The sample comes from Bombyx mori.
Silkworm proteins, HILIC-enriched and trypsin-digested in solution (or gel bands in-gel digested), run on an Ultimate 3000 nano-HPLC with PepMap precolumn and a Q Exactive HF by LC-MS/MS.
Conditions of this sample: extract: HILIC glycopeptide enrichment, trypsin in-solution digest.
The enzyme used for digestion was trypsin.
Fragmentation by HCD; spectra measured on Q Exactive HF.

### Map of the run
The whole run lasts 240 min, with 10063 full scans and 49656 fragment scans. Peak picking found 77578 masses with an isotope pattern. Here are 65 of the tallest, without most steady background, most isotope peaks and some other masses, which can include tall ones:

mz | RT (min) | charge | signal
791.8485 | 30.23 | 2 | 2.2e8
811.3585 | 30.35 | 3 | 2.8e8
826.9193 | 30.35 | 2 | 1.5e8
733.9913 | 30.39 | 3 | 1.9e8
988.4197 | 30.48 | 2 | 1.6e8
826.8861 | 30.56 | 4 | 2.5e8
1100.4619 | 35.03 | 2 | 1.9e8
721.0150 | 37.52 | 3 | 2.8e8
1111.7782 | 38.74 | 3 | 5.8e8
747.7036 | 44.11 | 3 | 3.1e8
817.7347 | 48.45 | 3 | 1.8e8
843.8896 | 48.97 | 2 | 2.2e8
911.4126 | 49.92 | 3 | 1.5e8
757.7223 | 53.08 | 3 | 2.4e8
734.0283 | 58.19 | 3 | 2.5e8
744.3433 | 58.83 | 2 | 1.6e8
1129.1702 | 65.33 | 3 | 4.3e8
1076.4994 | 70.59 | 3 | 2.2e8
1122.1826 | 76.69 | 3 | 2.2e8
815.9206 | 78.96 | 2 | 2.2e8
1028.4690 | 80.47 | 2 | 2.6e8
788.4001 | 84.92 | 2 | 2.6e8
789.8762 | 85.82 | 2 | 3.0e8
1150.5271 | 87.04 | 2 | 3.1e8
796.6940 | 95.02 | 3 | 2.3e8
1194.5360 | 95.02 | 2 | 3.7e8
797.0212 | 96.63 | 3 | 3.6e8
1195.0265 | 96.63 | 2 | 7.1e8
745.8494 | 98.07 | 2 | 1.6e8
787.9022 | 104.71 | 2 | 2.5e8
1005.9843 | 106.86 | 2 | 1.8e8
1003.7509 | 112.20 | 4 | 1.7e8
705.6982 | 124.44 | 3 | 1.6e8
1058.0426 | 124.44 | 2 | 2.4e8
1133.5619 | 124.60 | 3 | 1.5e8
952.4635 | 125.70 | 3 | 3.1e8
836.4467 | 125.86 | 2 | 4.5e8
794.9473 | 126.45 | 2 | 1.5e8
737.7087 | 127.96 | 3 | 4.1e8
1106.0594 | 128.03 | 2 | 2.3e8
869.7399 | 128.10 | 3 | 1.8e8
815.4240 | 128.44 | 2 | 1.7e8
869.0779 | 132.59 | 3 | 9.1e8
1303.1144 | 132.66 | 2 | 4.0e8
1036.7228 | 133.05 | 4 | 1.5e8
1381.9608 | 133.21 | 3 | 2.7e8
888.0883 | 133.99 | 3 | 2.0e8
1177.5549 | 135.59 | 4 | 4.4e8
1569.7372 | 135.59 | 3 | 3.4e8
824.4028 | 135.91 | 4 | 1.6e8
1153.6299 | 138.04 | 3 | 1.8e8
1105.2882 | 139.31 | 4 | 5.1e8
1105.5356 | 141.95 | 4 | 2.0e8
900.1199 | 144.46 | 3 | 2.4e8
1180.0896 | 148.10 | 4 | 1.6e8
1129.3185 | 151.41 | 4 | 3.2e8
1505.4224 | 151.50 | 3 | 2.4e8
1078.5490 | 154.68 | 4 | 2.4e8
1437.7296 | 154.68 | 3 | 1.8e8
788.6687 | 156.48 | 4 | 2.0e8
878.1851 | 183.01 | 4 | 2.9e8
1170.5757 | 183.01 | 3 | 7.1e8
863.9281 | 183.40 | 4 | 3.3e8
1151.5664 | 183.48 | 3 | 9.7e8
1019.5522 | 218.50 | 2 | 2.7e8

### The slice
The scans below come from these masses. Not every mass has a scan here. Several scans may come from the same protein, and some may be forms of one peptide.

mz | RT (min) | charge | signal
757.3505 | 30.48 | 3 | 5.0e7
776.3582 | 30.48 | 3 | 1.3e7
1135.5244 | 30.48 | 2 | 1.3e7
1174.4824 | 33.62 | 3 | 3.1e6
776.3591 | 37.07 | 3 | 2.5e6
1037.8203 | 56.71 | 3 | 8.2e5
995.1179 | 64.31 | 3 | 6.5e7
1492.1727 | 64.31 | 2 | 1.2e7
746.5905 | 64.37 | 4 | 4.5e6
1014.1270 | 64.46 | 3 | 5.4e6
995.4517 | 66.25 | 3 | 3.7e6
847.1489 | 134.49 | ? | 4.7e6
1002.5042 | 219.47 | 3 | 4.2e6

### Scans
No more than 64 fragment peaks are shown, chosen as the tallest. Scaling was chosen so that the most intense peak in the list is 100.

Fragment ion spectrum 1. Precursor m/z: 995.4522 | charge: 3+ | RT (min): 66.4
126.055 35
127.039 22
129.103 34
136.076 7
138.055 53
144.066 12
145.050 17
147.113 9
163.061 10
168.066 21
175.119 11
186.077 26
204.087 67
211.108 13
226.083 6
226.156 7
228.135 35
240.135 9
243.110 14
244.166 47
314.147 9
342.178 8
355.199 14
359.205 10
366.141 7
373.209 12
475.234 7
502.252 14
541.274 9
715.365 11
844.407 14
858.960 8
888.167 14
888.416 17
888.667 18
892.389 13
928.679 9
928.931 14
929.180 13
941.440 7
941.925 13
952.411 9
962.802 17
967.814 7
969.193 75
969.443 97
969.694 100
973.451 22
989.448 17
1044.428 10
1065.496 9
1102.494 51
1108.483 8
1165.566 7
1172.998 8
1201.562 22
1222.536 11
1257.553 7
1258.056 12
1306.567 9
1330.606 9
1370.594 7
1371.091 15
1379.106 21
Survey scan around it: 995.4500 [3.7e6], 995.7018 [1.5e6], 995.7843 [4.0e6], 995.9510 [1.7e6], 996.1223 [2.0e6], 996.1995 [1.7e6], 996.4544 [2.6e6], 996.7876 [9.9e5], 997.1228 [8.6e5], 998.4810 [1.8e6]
Best candidate: VQNQAVEKPAEN[Deamidated]DDDEVEEENVEEPK
Posterior probability: 90%
Matched peaks:
y9: 1102.494
y2: 244.166
b2: 228.135
y1-H2O: 129.103
y8: 973.451
y10: 1201.562
y24^2: 1379.106
precursor-H2O^3: 989.448
b24^2: 1371.091
y7: 844.407
y3-H2O: 355.199
y4: 502.252
b2-NH3: 211.108
b16^2: 892.389
b17^2: 941.925
y22^2: 1258.056
y3: 373.209
y21^2: 1222.536
y6: 715.365
y18^2: 1044.428
b23^2: 1306.567
y1: 147.113
b5: 541.274
y11: 1330.606
internal-NQA: 314.147
y19^2: 1108.483
y20^2: 1172.998
b3: 342.178
y2-H2O: 226.156
y24-NH3^2: 1370.594

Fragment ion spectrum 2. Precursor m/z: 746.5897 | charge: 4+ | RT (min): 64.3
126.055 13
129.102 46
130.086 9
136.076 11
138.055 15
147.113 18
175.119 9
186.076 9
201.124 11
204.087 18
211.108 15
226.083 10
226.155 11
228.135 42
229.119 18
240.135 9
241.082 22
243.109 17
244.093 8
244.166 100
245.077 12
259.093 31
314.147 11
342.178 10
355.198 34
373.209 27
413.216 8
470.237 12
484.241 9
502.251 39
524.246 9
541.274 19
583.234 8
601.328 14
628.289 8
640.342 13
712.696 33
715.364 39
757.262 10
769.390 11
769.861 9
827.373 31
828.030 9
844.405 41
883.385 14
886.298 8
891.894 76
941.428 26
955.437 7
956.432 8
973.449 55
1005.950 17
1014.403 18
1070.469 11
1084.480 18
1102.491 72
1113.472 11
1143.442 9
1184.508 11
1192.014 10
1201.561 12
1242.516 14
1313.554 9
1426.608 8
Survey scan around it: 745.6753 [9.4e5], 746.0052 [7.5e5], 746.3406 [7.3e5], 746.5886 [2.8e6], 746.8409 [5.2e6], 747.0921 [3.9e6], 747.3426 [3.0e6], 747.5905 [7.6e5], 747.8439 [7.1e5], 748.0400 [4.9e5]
Relative to scan 1, the neutral mass is about 1.01 Da lighter. Shared peaks include scan 1's y2, y3, y4, y6, y7, y8, y9 and y10. Shifted by that mass, divided by the ion's charge: scan 1's b16^2 to 891.894, b17^2 to 941.428.
Best candidate: VQNQAVEKPAENDDDEVEEENVEEPK
Posterior probability: 99%
Matched peaks:
y2: 244.166
b16^2: 891.894
y9: 1102.491
y8: 973.449
y1-H2O: 129.102
b2: 228.135
y7: 844.405
y6: 715.364
y4: 502.251
y3-H2O: 355.198
internal-EE: 259.093
b15^2: 827.373
y3: 373.209
b17^2: 941.428
internal-EE-H2O: 241.082
b5: 541.274
internal-VE: 229.119
y1: 147.113
y9-H2O: 1084.480
internal-QN: 243.109
b18^2: 1005.950
b2-NH3: 211.108
b16-NH3^2: 883.385
b6: 640.342
b4: 470.237
internal-DE: 245.077
y10: 1201.561
b7: 769.390
b19^2: 1070.469
internal-VE-CO: 201.124
y2-H2O: 226.155
internal-NQA: 314.147
b21^2: 1192.014
internal-EN-H2O: 226.083
b3: 342.178
b5-NH3: 524.246
b14^2: 769.861
y1-NH3: 130.086
y4-H2O: 484.241
internal-NQAV: 413.216
internal-EN: 244.093
y8-H2O: 955.437

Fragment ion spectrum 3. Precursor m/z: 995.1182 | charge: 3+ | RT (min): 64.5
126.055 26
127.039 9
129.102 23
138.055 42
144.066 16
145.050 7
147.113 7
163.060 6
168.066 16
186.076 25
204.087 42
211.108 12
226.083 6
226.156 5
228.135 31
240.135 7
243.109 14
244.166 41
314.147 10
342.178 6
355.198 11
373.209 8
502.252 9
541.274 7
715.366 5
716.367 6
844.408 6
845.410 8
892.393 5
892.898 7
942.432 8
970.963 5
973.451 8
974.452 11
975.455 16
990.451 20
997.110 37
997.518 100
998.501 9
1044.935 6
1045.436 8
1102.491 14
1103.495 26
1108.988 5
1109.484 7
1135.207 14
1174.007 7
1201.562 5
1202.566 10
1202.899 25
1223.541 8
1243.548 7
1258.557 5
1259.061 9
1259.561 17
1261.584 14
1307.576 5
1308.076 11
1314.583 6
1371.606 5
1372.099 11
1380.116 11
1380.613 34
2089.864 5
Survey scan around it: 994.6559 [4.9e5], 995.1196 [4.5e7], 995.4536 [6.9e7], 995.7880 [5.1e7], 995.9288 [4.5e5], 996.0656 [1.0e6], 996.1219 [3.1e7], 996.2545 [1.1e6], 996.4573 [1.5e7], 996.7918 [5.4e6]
Same neutral mass as scan 2, at another charge and at about the same time. Recurring here: that scan's y2, y3, y4, y6, y7, y8, y9 and y10.
Best candidate: VQNQAVEKPAENDDDEVEEENVEEPK
Posterior probability: 90%
Matched peaks:
y2: 244.166
b2: 228.135
y1-H2O: 129.102
y9: 1102.491
b2-NH3: 211.108
y3-H2O: 355.198
y4: 502.252
y8: 973.451
y3: 373.209
y1: 147.113
b5: 541.274
y7: 844.408
b3: 342.178
y2-H2O: 226.156
y10: 1201.562
y6: 715.366

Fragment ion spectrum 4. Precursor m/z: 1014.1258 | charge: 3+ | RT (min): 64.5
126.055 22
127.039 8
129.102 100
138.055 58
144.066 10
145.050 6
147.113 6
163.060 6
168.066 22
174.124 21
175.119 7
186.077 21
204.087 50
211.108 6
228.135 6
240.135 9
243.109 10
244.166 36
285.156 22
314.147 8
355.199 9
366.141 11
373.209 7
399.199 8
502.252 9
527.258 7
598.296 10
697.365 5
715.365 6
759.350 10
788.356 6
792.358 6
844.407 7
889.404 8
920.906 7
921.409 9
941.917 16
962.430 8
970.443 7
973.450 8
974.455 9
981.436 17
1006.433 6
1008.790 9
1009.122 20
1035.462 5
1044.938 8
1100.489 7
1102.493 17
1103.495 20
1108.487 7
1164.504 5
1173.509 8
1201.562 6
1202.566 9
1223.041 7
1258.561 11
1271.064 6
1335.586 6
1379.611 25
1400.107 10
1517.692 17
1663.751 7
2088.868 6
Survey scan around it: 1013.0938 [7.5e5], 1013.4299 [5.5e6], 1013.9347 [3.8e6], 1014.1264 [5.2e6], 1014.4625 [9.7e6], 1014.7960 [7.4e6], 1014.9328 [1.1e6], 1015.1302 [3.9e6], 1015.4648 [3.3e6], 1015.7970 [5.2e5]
Compared with scan 3, this peptide measures about 57.02 Da heavier. The peaks in common include that scan's y2, y3, y4, y6, y7, y8, y9 and y10. Moved by the same mass: scan 3's b2 to 285.156, b3 to 399.199, b5 to 598.296.
Best candidate: [Carbamidomethyl]-VQNQAVEKPAENDDDEVEEENVEEPK
Posterior probability: 70%
Matched peaks:
a1: 129.102
y2: 244.166
b2: 285.156
y9 13C: 1103.495
y9: 1102.493
b5: 598.296
y8 13C: 974.455
y3-H2O: 355.199
y4: 502.252
b3: 399.199
internal-NQA: 314.147
y8: 973.450
b4: 527.258
y3: 373.209
y7: 844.407
y10: 1201.562
y1: 147.113
y6: 715.365
b6: 697.365

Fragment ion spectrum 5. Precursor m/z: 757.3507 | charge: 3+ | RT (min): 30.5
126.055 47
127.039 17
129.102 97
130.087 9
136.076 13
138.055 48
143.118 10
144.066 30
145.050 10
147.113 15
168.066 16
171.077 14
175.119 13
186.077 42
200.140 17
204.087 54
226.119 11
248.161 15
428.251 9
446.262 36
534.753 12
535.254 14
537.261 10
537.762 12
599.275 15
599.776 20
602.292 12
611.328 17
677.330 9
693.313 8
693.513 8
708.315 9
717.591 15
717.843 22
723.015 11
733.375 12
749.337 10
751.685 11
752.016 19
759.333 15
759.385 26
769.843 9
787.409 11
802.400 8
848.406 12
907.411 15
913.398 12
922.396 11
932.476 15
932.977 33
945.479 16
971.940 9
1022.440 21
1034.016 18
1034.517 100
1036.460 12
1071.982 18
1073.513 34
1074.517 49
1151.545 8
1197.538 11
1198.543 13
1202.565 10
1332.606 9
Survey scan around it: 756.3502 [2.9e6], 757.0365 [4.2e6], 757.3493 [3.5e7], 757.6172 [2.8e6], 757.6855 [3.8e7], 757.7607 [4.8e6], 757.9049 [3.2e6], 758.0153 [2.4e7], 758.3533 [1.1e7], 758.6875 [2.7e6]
Best candidate: KAEVSAESHEEPQDTGEPTTK
Posterior probability: 99%
Matched peaks:
y1-H2O: 129.102
y4: 446.262
y10: 1073.513
b11^2 13C: 599.776
precursor-NH3^3 13C: 752.016
b2: 200.140
b11^2: 599.275
y2: 248.161
y1: 147.113
b10^2 13C: 535.254
b11 13C: 1198.543
y17-NH3^2: 913.398
y8: 848.406
y10^2 13C: 537.762
b10^2: 534.753
y7: 733.375
precursor-NH3^3: 751.685
b11: 1197.538
y10^2: 537.261
y11: 1202.565
b4: 428.251
y14-NH3^2: 769.843
y1-NH3: 130.087
b8: 802.400

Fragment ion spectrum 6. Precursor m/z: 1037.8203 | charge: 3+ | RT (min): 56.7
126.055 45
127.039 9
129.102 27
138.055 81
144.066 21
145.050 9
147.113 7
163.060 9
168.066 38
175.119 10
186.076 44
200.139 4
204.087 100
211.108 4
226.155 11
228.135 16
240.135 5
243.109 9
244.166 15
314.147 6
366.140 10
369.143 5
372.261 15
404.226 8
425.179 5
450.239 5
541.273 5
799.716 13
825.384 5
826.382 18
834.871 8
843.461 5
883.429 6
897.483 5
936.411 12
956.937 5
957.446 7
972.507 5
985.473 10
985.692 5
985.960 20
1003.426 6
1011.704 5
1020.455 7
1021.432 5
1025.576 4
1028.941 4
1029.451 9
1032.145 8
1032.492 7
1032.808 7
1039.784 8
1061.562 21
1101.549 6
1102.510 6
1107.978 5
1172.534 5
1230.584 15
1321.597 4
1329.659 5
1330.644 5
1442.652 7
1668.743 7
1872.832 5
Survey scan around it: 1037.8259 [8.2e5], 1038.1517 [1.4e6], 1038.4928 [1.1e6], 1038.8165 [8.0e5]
Against scan 3, the neutral mass is about 128.11 Da heavier. The peaks in common include scan 3's b2, b5 and y1. Moved by the same mass: scan 3's y6 to 843.461 (y7 here), y7 to 972.507 (y8 here), y8 to 1101.549 (y9 here), y9 to 1230.584 (y10 here), y10 to 1329.659 (y11 here).
Best candidate: VQNQAVEKPAENDDDEVEEENVEEPKK
Posterior probability: 85%
Matched peaks:
y1-H2O: 129.102
b2: 228.135
y3: 372.261
y10: 1230.584
precursor-NH3^3: 1032.145
y1: 147.113
y25^2: 1442.652
y9: 1101.549
y19^2: 1107.978
b5: 541.273
y7: 843.461
y8: 972.507
b8: 897.483
y11: 1329.659
b2-NH3: 211.108
y23^2: 1321.597
a2: 200.139

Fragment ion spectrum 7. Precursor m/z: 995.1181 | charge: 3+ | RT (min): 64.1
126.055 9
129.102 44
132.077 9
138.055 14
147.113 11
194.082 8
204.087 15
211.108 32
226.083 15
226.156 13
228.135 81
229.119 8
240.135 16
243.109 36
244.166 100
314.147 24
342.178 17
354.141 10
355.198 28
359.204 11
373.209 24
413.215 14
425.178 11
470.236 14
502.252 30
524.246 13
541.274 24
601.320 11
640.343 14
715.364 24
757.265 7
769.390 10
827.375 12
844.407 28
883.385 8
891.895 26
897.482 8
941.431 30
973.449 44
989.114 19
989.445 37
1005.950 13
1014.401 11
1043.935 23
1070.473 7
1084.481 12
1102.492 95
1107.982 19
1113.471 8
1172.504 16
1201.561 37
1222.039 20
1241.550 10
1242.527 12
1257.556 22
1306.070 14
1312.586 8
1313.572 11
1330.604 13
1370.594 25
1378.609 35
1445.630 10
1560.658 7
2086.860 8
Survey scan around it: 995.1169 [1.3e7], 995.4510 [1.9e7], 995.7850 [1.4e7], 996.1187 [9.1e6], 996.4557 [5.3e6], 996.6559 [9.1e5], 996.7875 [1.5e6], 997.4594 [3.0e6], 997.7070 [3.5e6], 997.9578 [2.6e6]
Same precursor as scan 3 and at about the same time. The peaks in common include scan 3's y2, y3, y4, y6, y7, y8, y9 and y10.
Best candidate: VQNQAVEKPAENDDDEVEEENVEEPK
Posterior probability: 99%
Matched peaks:
y2: 244.166
y9: 1102.492
b2: 228.135
y1-H2O: 129.102
y8: 973.449
precursor-NH3^3: 989.445
y10: 1201.561
internal-QN: 243.109
y24^2: 1378.609
b2-NH3: 211.108
b17^2: 941.431
y4: 502.252
y3-H2O: 355.198
y7: 844.407
b16^2: 891.895
b24^2: 1370.594
y3: 373.209
y6: 715.364
internal-NQA: 314.147
b5: 541.274
y18^2: 1043.935
y22^2: 1257.556
y21^2: 1222.039
precursor-H2O^3: 989.114
y19^2: 1107.982
b3: 342.178
y20^2: 1172.504
b4: 470.236
b23^2: 1306.070
internal-NQAV: 413.215
b6: 640.343
b18^2: 1005.950
b5-NH3: 524.246
y11: 1330.604
y2-H2O: 226.156
y9-H2O: 1084.481
b15^2: 827.375
y11-NH3: 1313.572
y1: 147.113
y5: 601.320
b7: 769.390
b22^2: 1241.550
y12: 1445.630
y11-H2O: 1312.586
b8: 897.482
y18: 2086.860
internal-VE: 229.119
b16-NH3^2: 883.385
b19^2: 1070.473
y13: 1560.658

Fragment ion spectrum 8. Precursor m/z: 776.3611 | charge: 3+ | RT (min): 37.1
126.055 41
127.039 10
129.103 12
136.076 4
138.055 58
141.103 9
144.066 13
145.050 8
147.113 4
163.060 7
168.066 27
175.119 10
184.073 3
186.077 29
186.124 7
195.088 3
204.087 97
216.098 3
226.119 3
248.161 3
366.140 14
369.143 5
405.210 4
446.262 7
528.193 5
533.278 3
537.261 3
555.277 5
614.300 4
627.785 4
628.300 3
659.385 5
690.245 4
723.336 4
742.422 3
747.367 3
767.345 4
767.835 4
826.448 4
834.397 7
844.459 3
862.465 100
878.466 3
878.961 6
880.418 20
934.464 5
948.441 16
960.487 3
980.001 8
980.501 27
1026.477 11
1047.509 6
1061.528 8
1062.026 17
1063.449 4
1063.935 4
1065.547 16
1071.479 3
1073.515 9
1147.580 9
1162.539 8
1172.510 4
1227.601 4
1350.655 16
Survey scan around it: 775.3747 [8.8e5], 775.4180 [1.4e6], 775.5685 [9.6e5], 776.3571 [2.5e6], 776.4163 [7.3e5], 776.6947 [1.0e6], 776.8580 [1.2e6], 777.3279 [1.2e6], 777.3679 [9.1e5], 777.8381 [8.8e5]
Best candidate: [Carbamidomethyl]-KAEVSAESHEEPQDTGEPTTK
Posterior probability: 25%
Could also be: K[Carbamidomethyl]AEVSAESHEEPQDTGEPTTK - 10%
Matched peaks (first sequence):
y1-H2O: 129.103
y10: 1073.515
b1: 186.124
y4: 446.262
b5-NH3: 555.277
b11^2: 627.785
y1: 147.113
y10^2: 537.261
y20^2: 1071.479
y2: 248.161

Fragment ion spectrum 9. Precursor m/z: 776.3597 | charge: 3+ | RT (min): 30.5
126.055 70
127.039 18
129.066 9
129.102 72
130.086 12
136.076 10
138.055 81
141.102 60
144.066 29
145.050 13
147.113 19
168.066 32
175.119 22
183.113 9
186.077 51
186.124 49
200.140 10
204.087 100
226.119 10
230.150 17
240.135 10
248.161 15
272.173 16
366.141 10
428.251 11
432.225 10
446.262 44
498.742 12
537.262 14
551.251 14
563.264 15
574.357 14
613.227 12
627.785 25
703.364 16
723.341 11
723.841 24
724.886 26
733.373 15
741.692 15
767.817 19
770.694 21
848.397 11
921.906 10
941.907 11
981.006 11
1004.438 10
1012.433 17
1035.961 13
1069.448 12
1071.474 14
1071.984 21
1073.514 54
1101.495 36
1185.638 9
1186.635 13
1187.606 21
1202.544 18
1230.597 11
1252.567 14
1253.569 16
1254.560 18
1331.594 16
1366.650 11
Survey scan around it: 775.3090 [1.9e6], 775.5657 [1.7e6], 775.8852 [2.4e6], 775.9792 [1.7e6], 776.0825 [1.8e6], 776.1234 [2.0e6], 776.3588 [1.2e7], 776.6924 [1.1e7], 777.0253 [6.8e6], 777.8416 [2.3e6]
Compared with scan 5, this peptide measures about 57.03 Da heavier. The peaks in common include scan 5's y1, y2, y4, y7, y8, y10 and y10^2. Moved by the same mass, divided by the ion's charge: that scan's b10^2 to 563.264, b11 to 1254.560, b11^2 to 627.785.
Best candidate: [Carbamidomethyl]-KAEVSAESHEEPQDTGEPTTK
Posterior probability: 65%
Could also be: K[Carbamidomethyl]AEVSAESHEEPQDTGEPTTK - 20%
Matched peaks (first sequence):
y1-H2O: 129.102
y10: 1073.514
b1: 186.124
y4: 446.262
b11^2: 627.785
y20^2 13C: 1071.984
y1: 147.113
b11: 1254.560
y2-H2O: 230.150
y12: 1331.594
y2: 248.161
y7: 733.373
b10^2: 563.264
y10^2: 537.262
y20^2: 1071.474
y19^2: 1035.961
b9^2: 498.742
y1-NH3: 130.086
y4-H2O: 428.251
y8: 848.397
y17^2: 921.906
b2-NH3: 240.135

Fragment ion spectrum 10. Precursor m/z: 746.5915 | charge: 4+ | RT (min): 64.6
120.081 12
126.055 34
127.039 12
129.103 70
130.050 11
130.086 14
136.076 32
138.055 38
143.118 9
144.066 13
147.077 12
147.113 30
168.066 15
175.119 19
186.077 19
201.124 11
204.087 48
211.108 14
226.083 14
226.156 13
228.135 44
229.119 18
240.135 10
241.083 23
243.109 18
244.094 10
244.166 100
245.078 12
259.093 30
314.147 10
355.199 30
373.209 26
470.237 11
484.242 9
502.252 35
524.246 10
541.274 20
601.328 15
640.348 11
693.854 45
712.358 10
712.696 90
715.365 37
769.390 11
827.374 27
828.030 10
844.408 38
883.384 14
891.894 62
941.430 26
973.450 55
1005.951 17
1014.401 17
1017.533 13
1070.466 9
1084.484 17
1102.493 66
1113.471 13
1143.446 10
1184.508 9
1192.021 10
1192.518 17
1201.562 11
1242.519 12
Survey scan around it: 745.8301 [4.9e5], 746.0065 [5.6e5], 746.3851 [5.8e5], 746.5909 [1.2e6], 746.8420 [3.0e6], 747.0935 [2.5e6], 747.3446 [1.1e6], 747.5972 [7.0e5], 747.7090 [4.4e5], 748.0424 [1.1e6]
The same neutral mass as scan 3, in a different charge state and at about the same time. Shared peaks include scan 3's y2, y3, y4, y6, y7, y8, y9 and y10.
Best candidate: VQNQAVEKPAENDDDEVEEENVEEPK
Posterior probability: 99%
Matched peaks:
y2: 244.166
y1-H2O: 129.103
y9: 1102.493
b16^2: 891.894
y8: 973.450
b2: 228.135
y7: 844.408
y6: 715.365
y4: 502.252
internal-EE: 259.093
y3-H2O: 355.199
y1: 147.113
b15^2: 827.374
y3: 373.209
b17^2: 941.430
internal-EE-H2O: 241.083
b5: 541.274
internal-QN: 243.109
internal-VE: 229.119
y9-H2O: 1084.484
b18^2: 1005.951
b21^2 13C: 1192.518
y1-NH3: 130.086
internal-EN-H2O: 226.083
b16-NH3^2: 883.384
b2-NH3: 211.108
y2-H2O: 226.156
internal-DE: 245.078
internal-VE-CO: 201.124
b6: 640.348
y10: 1201.562
b7: 769.390
b4: 470.237
internal-EN: 244.094
internal-NQA: 314.147
b21^2: 1192.021
b5-NH3: 524.246
b19^2: 1070.466
y4-H2O: 484.242

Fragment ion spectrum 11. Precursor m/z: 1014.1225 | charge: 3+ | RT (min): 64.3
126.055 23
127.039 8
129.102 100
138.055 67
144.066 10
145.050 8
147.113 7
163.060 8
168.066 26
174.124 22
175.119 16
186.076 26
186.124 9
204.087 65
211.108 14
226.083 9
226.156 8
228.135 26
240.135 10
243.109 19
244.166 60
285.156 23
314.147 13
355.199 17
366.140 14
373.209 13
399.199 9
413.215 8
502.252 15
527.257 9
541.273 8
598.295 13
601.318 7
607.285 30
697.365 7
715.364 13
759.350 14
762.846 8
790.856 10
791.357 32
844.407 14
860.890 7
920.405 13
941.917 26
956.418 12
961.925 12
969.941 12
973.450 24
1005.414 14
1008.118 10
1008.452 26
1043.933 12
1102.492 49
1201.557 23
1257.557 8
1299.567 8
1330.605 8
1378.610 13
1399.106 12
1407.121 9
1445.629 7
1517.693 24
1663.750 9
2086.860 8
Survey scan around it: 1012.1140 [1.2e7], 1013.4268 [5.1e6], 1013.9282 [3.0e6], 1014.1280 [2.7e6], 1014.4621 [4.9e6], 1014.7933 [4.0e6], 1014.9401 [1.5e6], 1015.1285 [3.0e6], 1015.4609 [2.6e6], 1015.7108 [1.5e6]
Relative to scan 10, this peptide measures about 57.01 Da heavier. Recurring here: scan 10's y2, y3, y4, y6, y7, y8, y9 and y10. Shifted by that mass, divided by the ion's charge: that scan's b4 to 527.257, b5 to 598.295, b6 to 697.365, b16^2 to 920.405, b17^2 to 969.941.
Best candidate: [Carbamidomethyl]-VQNQAVEKPAENDDDEVEEENVEEPK
Posterior probability: 55%
Matched peaks:
a1: 129.102
y2: 244.166
y9: 1102.492
precursor-NH3^3: 1008.452
y8: 973.450
y10: 1201.557
b2: 285.156
internal-QN: 243.109
y3-H2O: 355.199
y4: 502.252
y7: 844.407
y3: 373.209
y6: 715.364
internal-NQA: 314.147
b5: 598.295
y24^2: 1378.610
b16^2: 920.405
b24^2: 1399.106
y18^2: 1043.933
b17^2: 969.941
y8-NH3: 956.418
precursor-H2O^3: 1008.118
b4: 527.257
b3: 399.199
y11: 1330.605
y18: 2086.860
y2-H2O: 226.156
y22^2: 1257.557
internal-NQAV: 413.215
y1: 147.113
b6: 697.365
y5: 601.318
y12: 1445.629

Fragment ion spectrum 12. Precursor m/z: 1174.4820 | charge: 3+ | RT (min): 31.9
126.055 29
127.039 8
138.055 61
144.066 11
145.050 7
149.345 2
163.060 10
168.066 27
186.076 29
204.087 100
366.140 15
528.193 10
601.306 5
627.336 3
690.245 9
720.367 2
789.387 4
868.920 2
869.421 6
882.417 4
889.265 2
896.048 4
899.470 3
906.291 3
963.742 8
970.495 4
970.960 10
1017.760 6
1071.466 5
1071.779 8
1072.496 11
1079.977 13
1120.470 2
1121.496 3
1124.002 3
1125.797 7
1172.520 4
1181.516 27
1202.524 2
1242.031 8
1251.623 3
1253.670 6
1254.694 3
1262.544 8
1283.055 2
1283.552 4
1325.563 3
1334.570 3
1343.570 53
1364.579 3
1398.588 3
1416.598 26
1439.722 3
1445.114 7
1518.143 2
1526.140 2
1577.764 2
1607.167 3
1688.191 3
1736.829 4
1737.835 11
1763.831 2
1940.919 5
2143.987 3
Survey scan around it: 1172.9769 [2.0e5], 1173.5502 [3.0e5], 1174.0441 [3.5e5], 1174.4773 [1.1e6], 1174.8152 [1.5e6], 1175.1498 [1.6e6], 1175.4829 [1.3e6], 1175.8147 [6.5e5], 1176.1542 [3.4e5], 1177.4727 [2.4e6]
Best candidate: none found

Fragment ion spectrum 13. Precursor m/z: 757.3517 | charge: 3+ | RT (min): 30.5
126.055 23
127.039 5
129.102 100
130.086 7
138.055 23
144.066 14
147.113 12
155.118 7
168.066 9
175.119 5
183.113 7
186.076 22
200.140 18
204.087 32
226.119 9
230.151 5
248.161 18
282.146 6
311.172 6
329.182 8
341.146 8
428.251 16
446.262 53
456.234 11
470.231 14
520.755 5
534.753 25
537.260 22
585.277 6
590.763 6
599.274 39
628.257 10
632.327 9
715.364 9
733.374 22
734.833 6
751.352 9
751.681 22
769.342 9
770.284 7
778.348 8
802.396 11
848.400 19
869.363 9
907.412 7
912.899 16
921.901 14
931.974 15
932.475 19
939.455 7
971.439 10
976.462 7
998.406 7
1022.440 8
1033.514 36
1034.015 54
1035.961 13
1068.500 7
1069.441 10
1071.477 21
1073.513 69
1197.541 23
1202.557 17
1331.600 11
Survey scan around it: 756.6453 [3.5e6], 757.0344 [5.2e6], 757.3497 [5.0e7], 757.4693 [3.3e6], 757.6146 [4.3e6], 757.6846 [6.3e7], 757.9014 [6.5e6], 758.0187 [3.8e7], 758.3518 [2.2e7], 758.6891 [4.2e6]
The same precursor as scan 5 and at about the same time. Shared peaks include that scan's y1, y2, y4, y7, y8, y10, y10^2 and y11.
Best candidate: KAEVSAESHEEPQDTGEPTTK
Posterior probability: 99%
Matched peaks:
y1-H2O: 129.102
y10: 1073.513
y4: 446.262
b11^2: 599.274
b10^2: 534.753
b11: 1197.541
y10^2: 537.260
y7: 733.374
precursor-NH3^3: 751.681
y20^2: 1071.477
y8: 848.400
b2: 200.140
y2: 248.161
y11: 1202.557
b17^2: 912.899
b4: 428.251
b9^2: 470.231
y17^2: 921.901
y19^2: 1035.961
y1: 147.113
b8: 802.396
y12: 1331.600
y18^2: 971.439
internal-PQDTGE: 628.257
b14^2: 769.342
precursor-H2O^3: 751.352
y6: 632.327
b7: 715.364
internal-PQ: 226.119
b3: 329.182
internal-PQD: 341.146
y14^2: 778.348
y1-NH3: 130.086
b10: 1068.500
b9: 939.455
b2-NH3: 183.113
y9: 976.462
y13^2: 734.833
b3-H2O: 311.172
b11-NH3^2: 590.763
y2-H2O: 230.151

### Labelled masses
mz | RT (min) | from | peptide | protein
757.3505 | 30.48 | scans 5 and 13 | KAEVSAESHEEPQDTGEPTTK | DNA-(apurinic or apyrimidinic site) endonuclease (A0A8R1WKP2)
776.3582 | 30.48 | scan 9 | [Carbamidomethyl]-KAEVSAESHEEPQDTGEPTTK (site uncertain) | DNA-(apurinic or apyrimidinic site) endonuclease (A0A8R1WKP2)
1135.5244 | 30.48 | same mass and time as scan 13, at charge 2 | KAEVSAESHEEPQDTGEPTTK | DNA-(apurinic or apyrimidinic site) endonuclease (A0A8R1WKP2)
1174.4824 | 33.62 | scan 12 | not assigned | -
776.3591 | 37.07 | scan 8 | [Carbamidomethyl]-KAEVSAESHEEPQDTGEPTTK (only a guess) | DNA-(apurinic or apyrimidinic site) endonuclease (A0A8R1WKP2), if the peptide is right
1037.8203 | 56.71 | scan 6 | VQNQAVEKPAENDDDEVEEENVEEPKK | DNA-(apurinic or apyrimidinic site) endonuclease (A0A8R1WKP2)
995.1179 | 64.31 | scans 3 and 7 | VQNQAVEKPAENDDDEVEEENVEEPK | DNA-(apurinic or apyrimidinic site) endonuclease (A0A8R1WKP2)
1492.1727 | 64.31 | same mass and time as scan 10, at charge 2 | VQNQAVEKPAENDDDEVEEENVEEPK | DNA-(apurinic or apyrimidinic site) endonuclease (A0A8R1WKP2)
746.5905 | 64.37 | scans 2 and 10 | VQNQAVEKPAENDDDEVEEENVEEPK | DNA-(apurinic or apyrimidinic site) endonuclease (A0A8R1WKP2)
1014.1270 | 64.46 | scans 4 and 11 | [Carbamidomethyl]-VQNQAVEKPAENDDDEVEEENVEEPK (uncertain) | DNA-(apurinic or apyrimidinic site) endonuclease (A0A8R1WKP2), if the peptide is right
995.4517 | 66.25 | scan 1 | VQNQAVEKPAEN[Deamidated]DDDEVEEENVEEPK | DNA-(apurinic or apyrimidinic site) endonuclease (A0A8R1WKP2)
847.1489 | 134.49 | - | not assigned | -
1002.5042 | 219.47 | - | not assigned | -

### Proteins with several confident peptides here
- Scans 1, 2, 3, 5, 6, 7, 9, 10 and 13: 3 peptides of DNA-(apurinic or apyrimidinic site) endonuclease (101739740, A0A8R1WKP2). These scans cover residues 206-232 and 303-323 of its 632 residues. Scans 4, 8 and 11 may belong here too.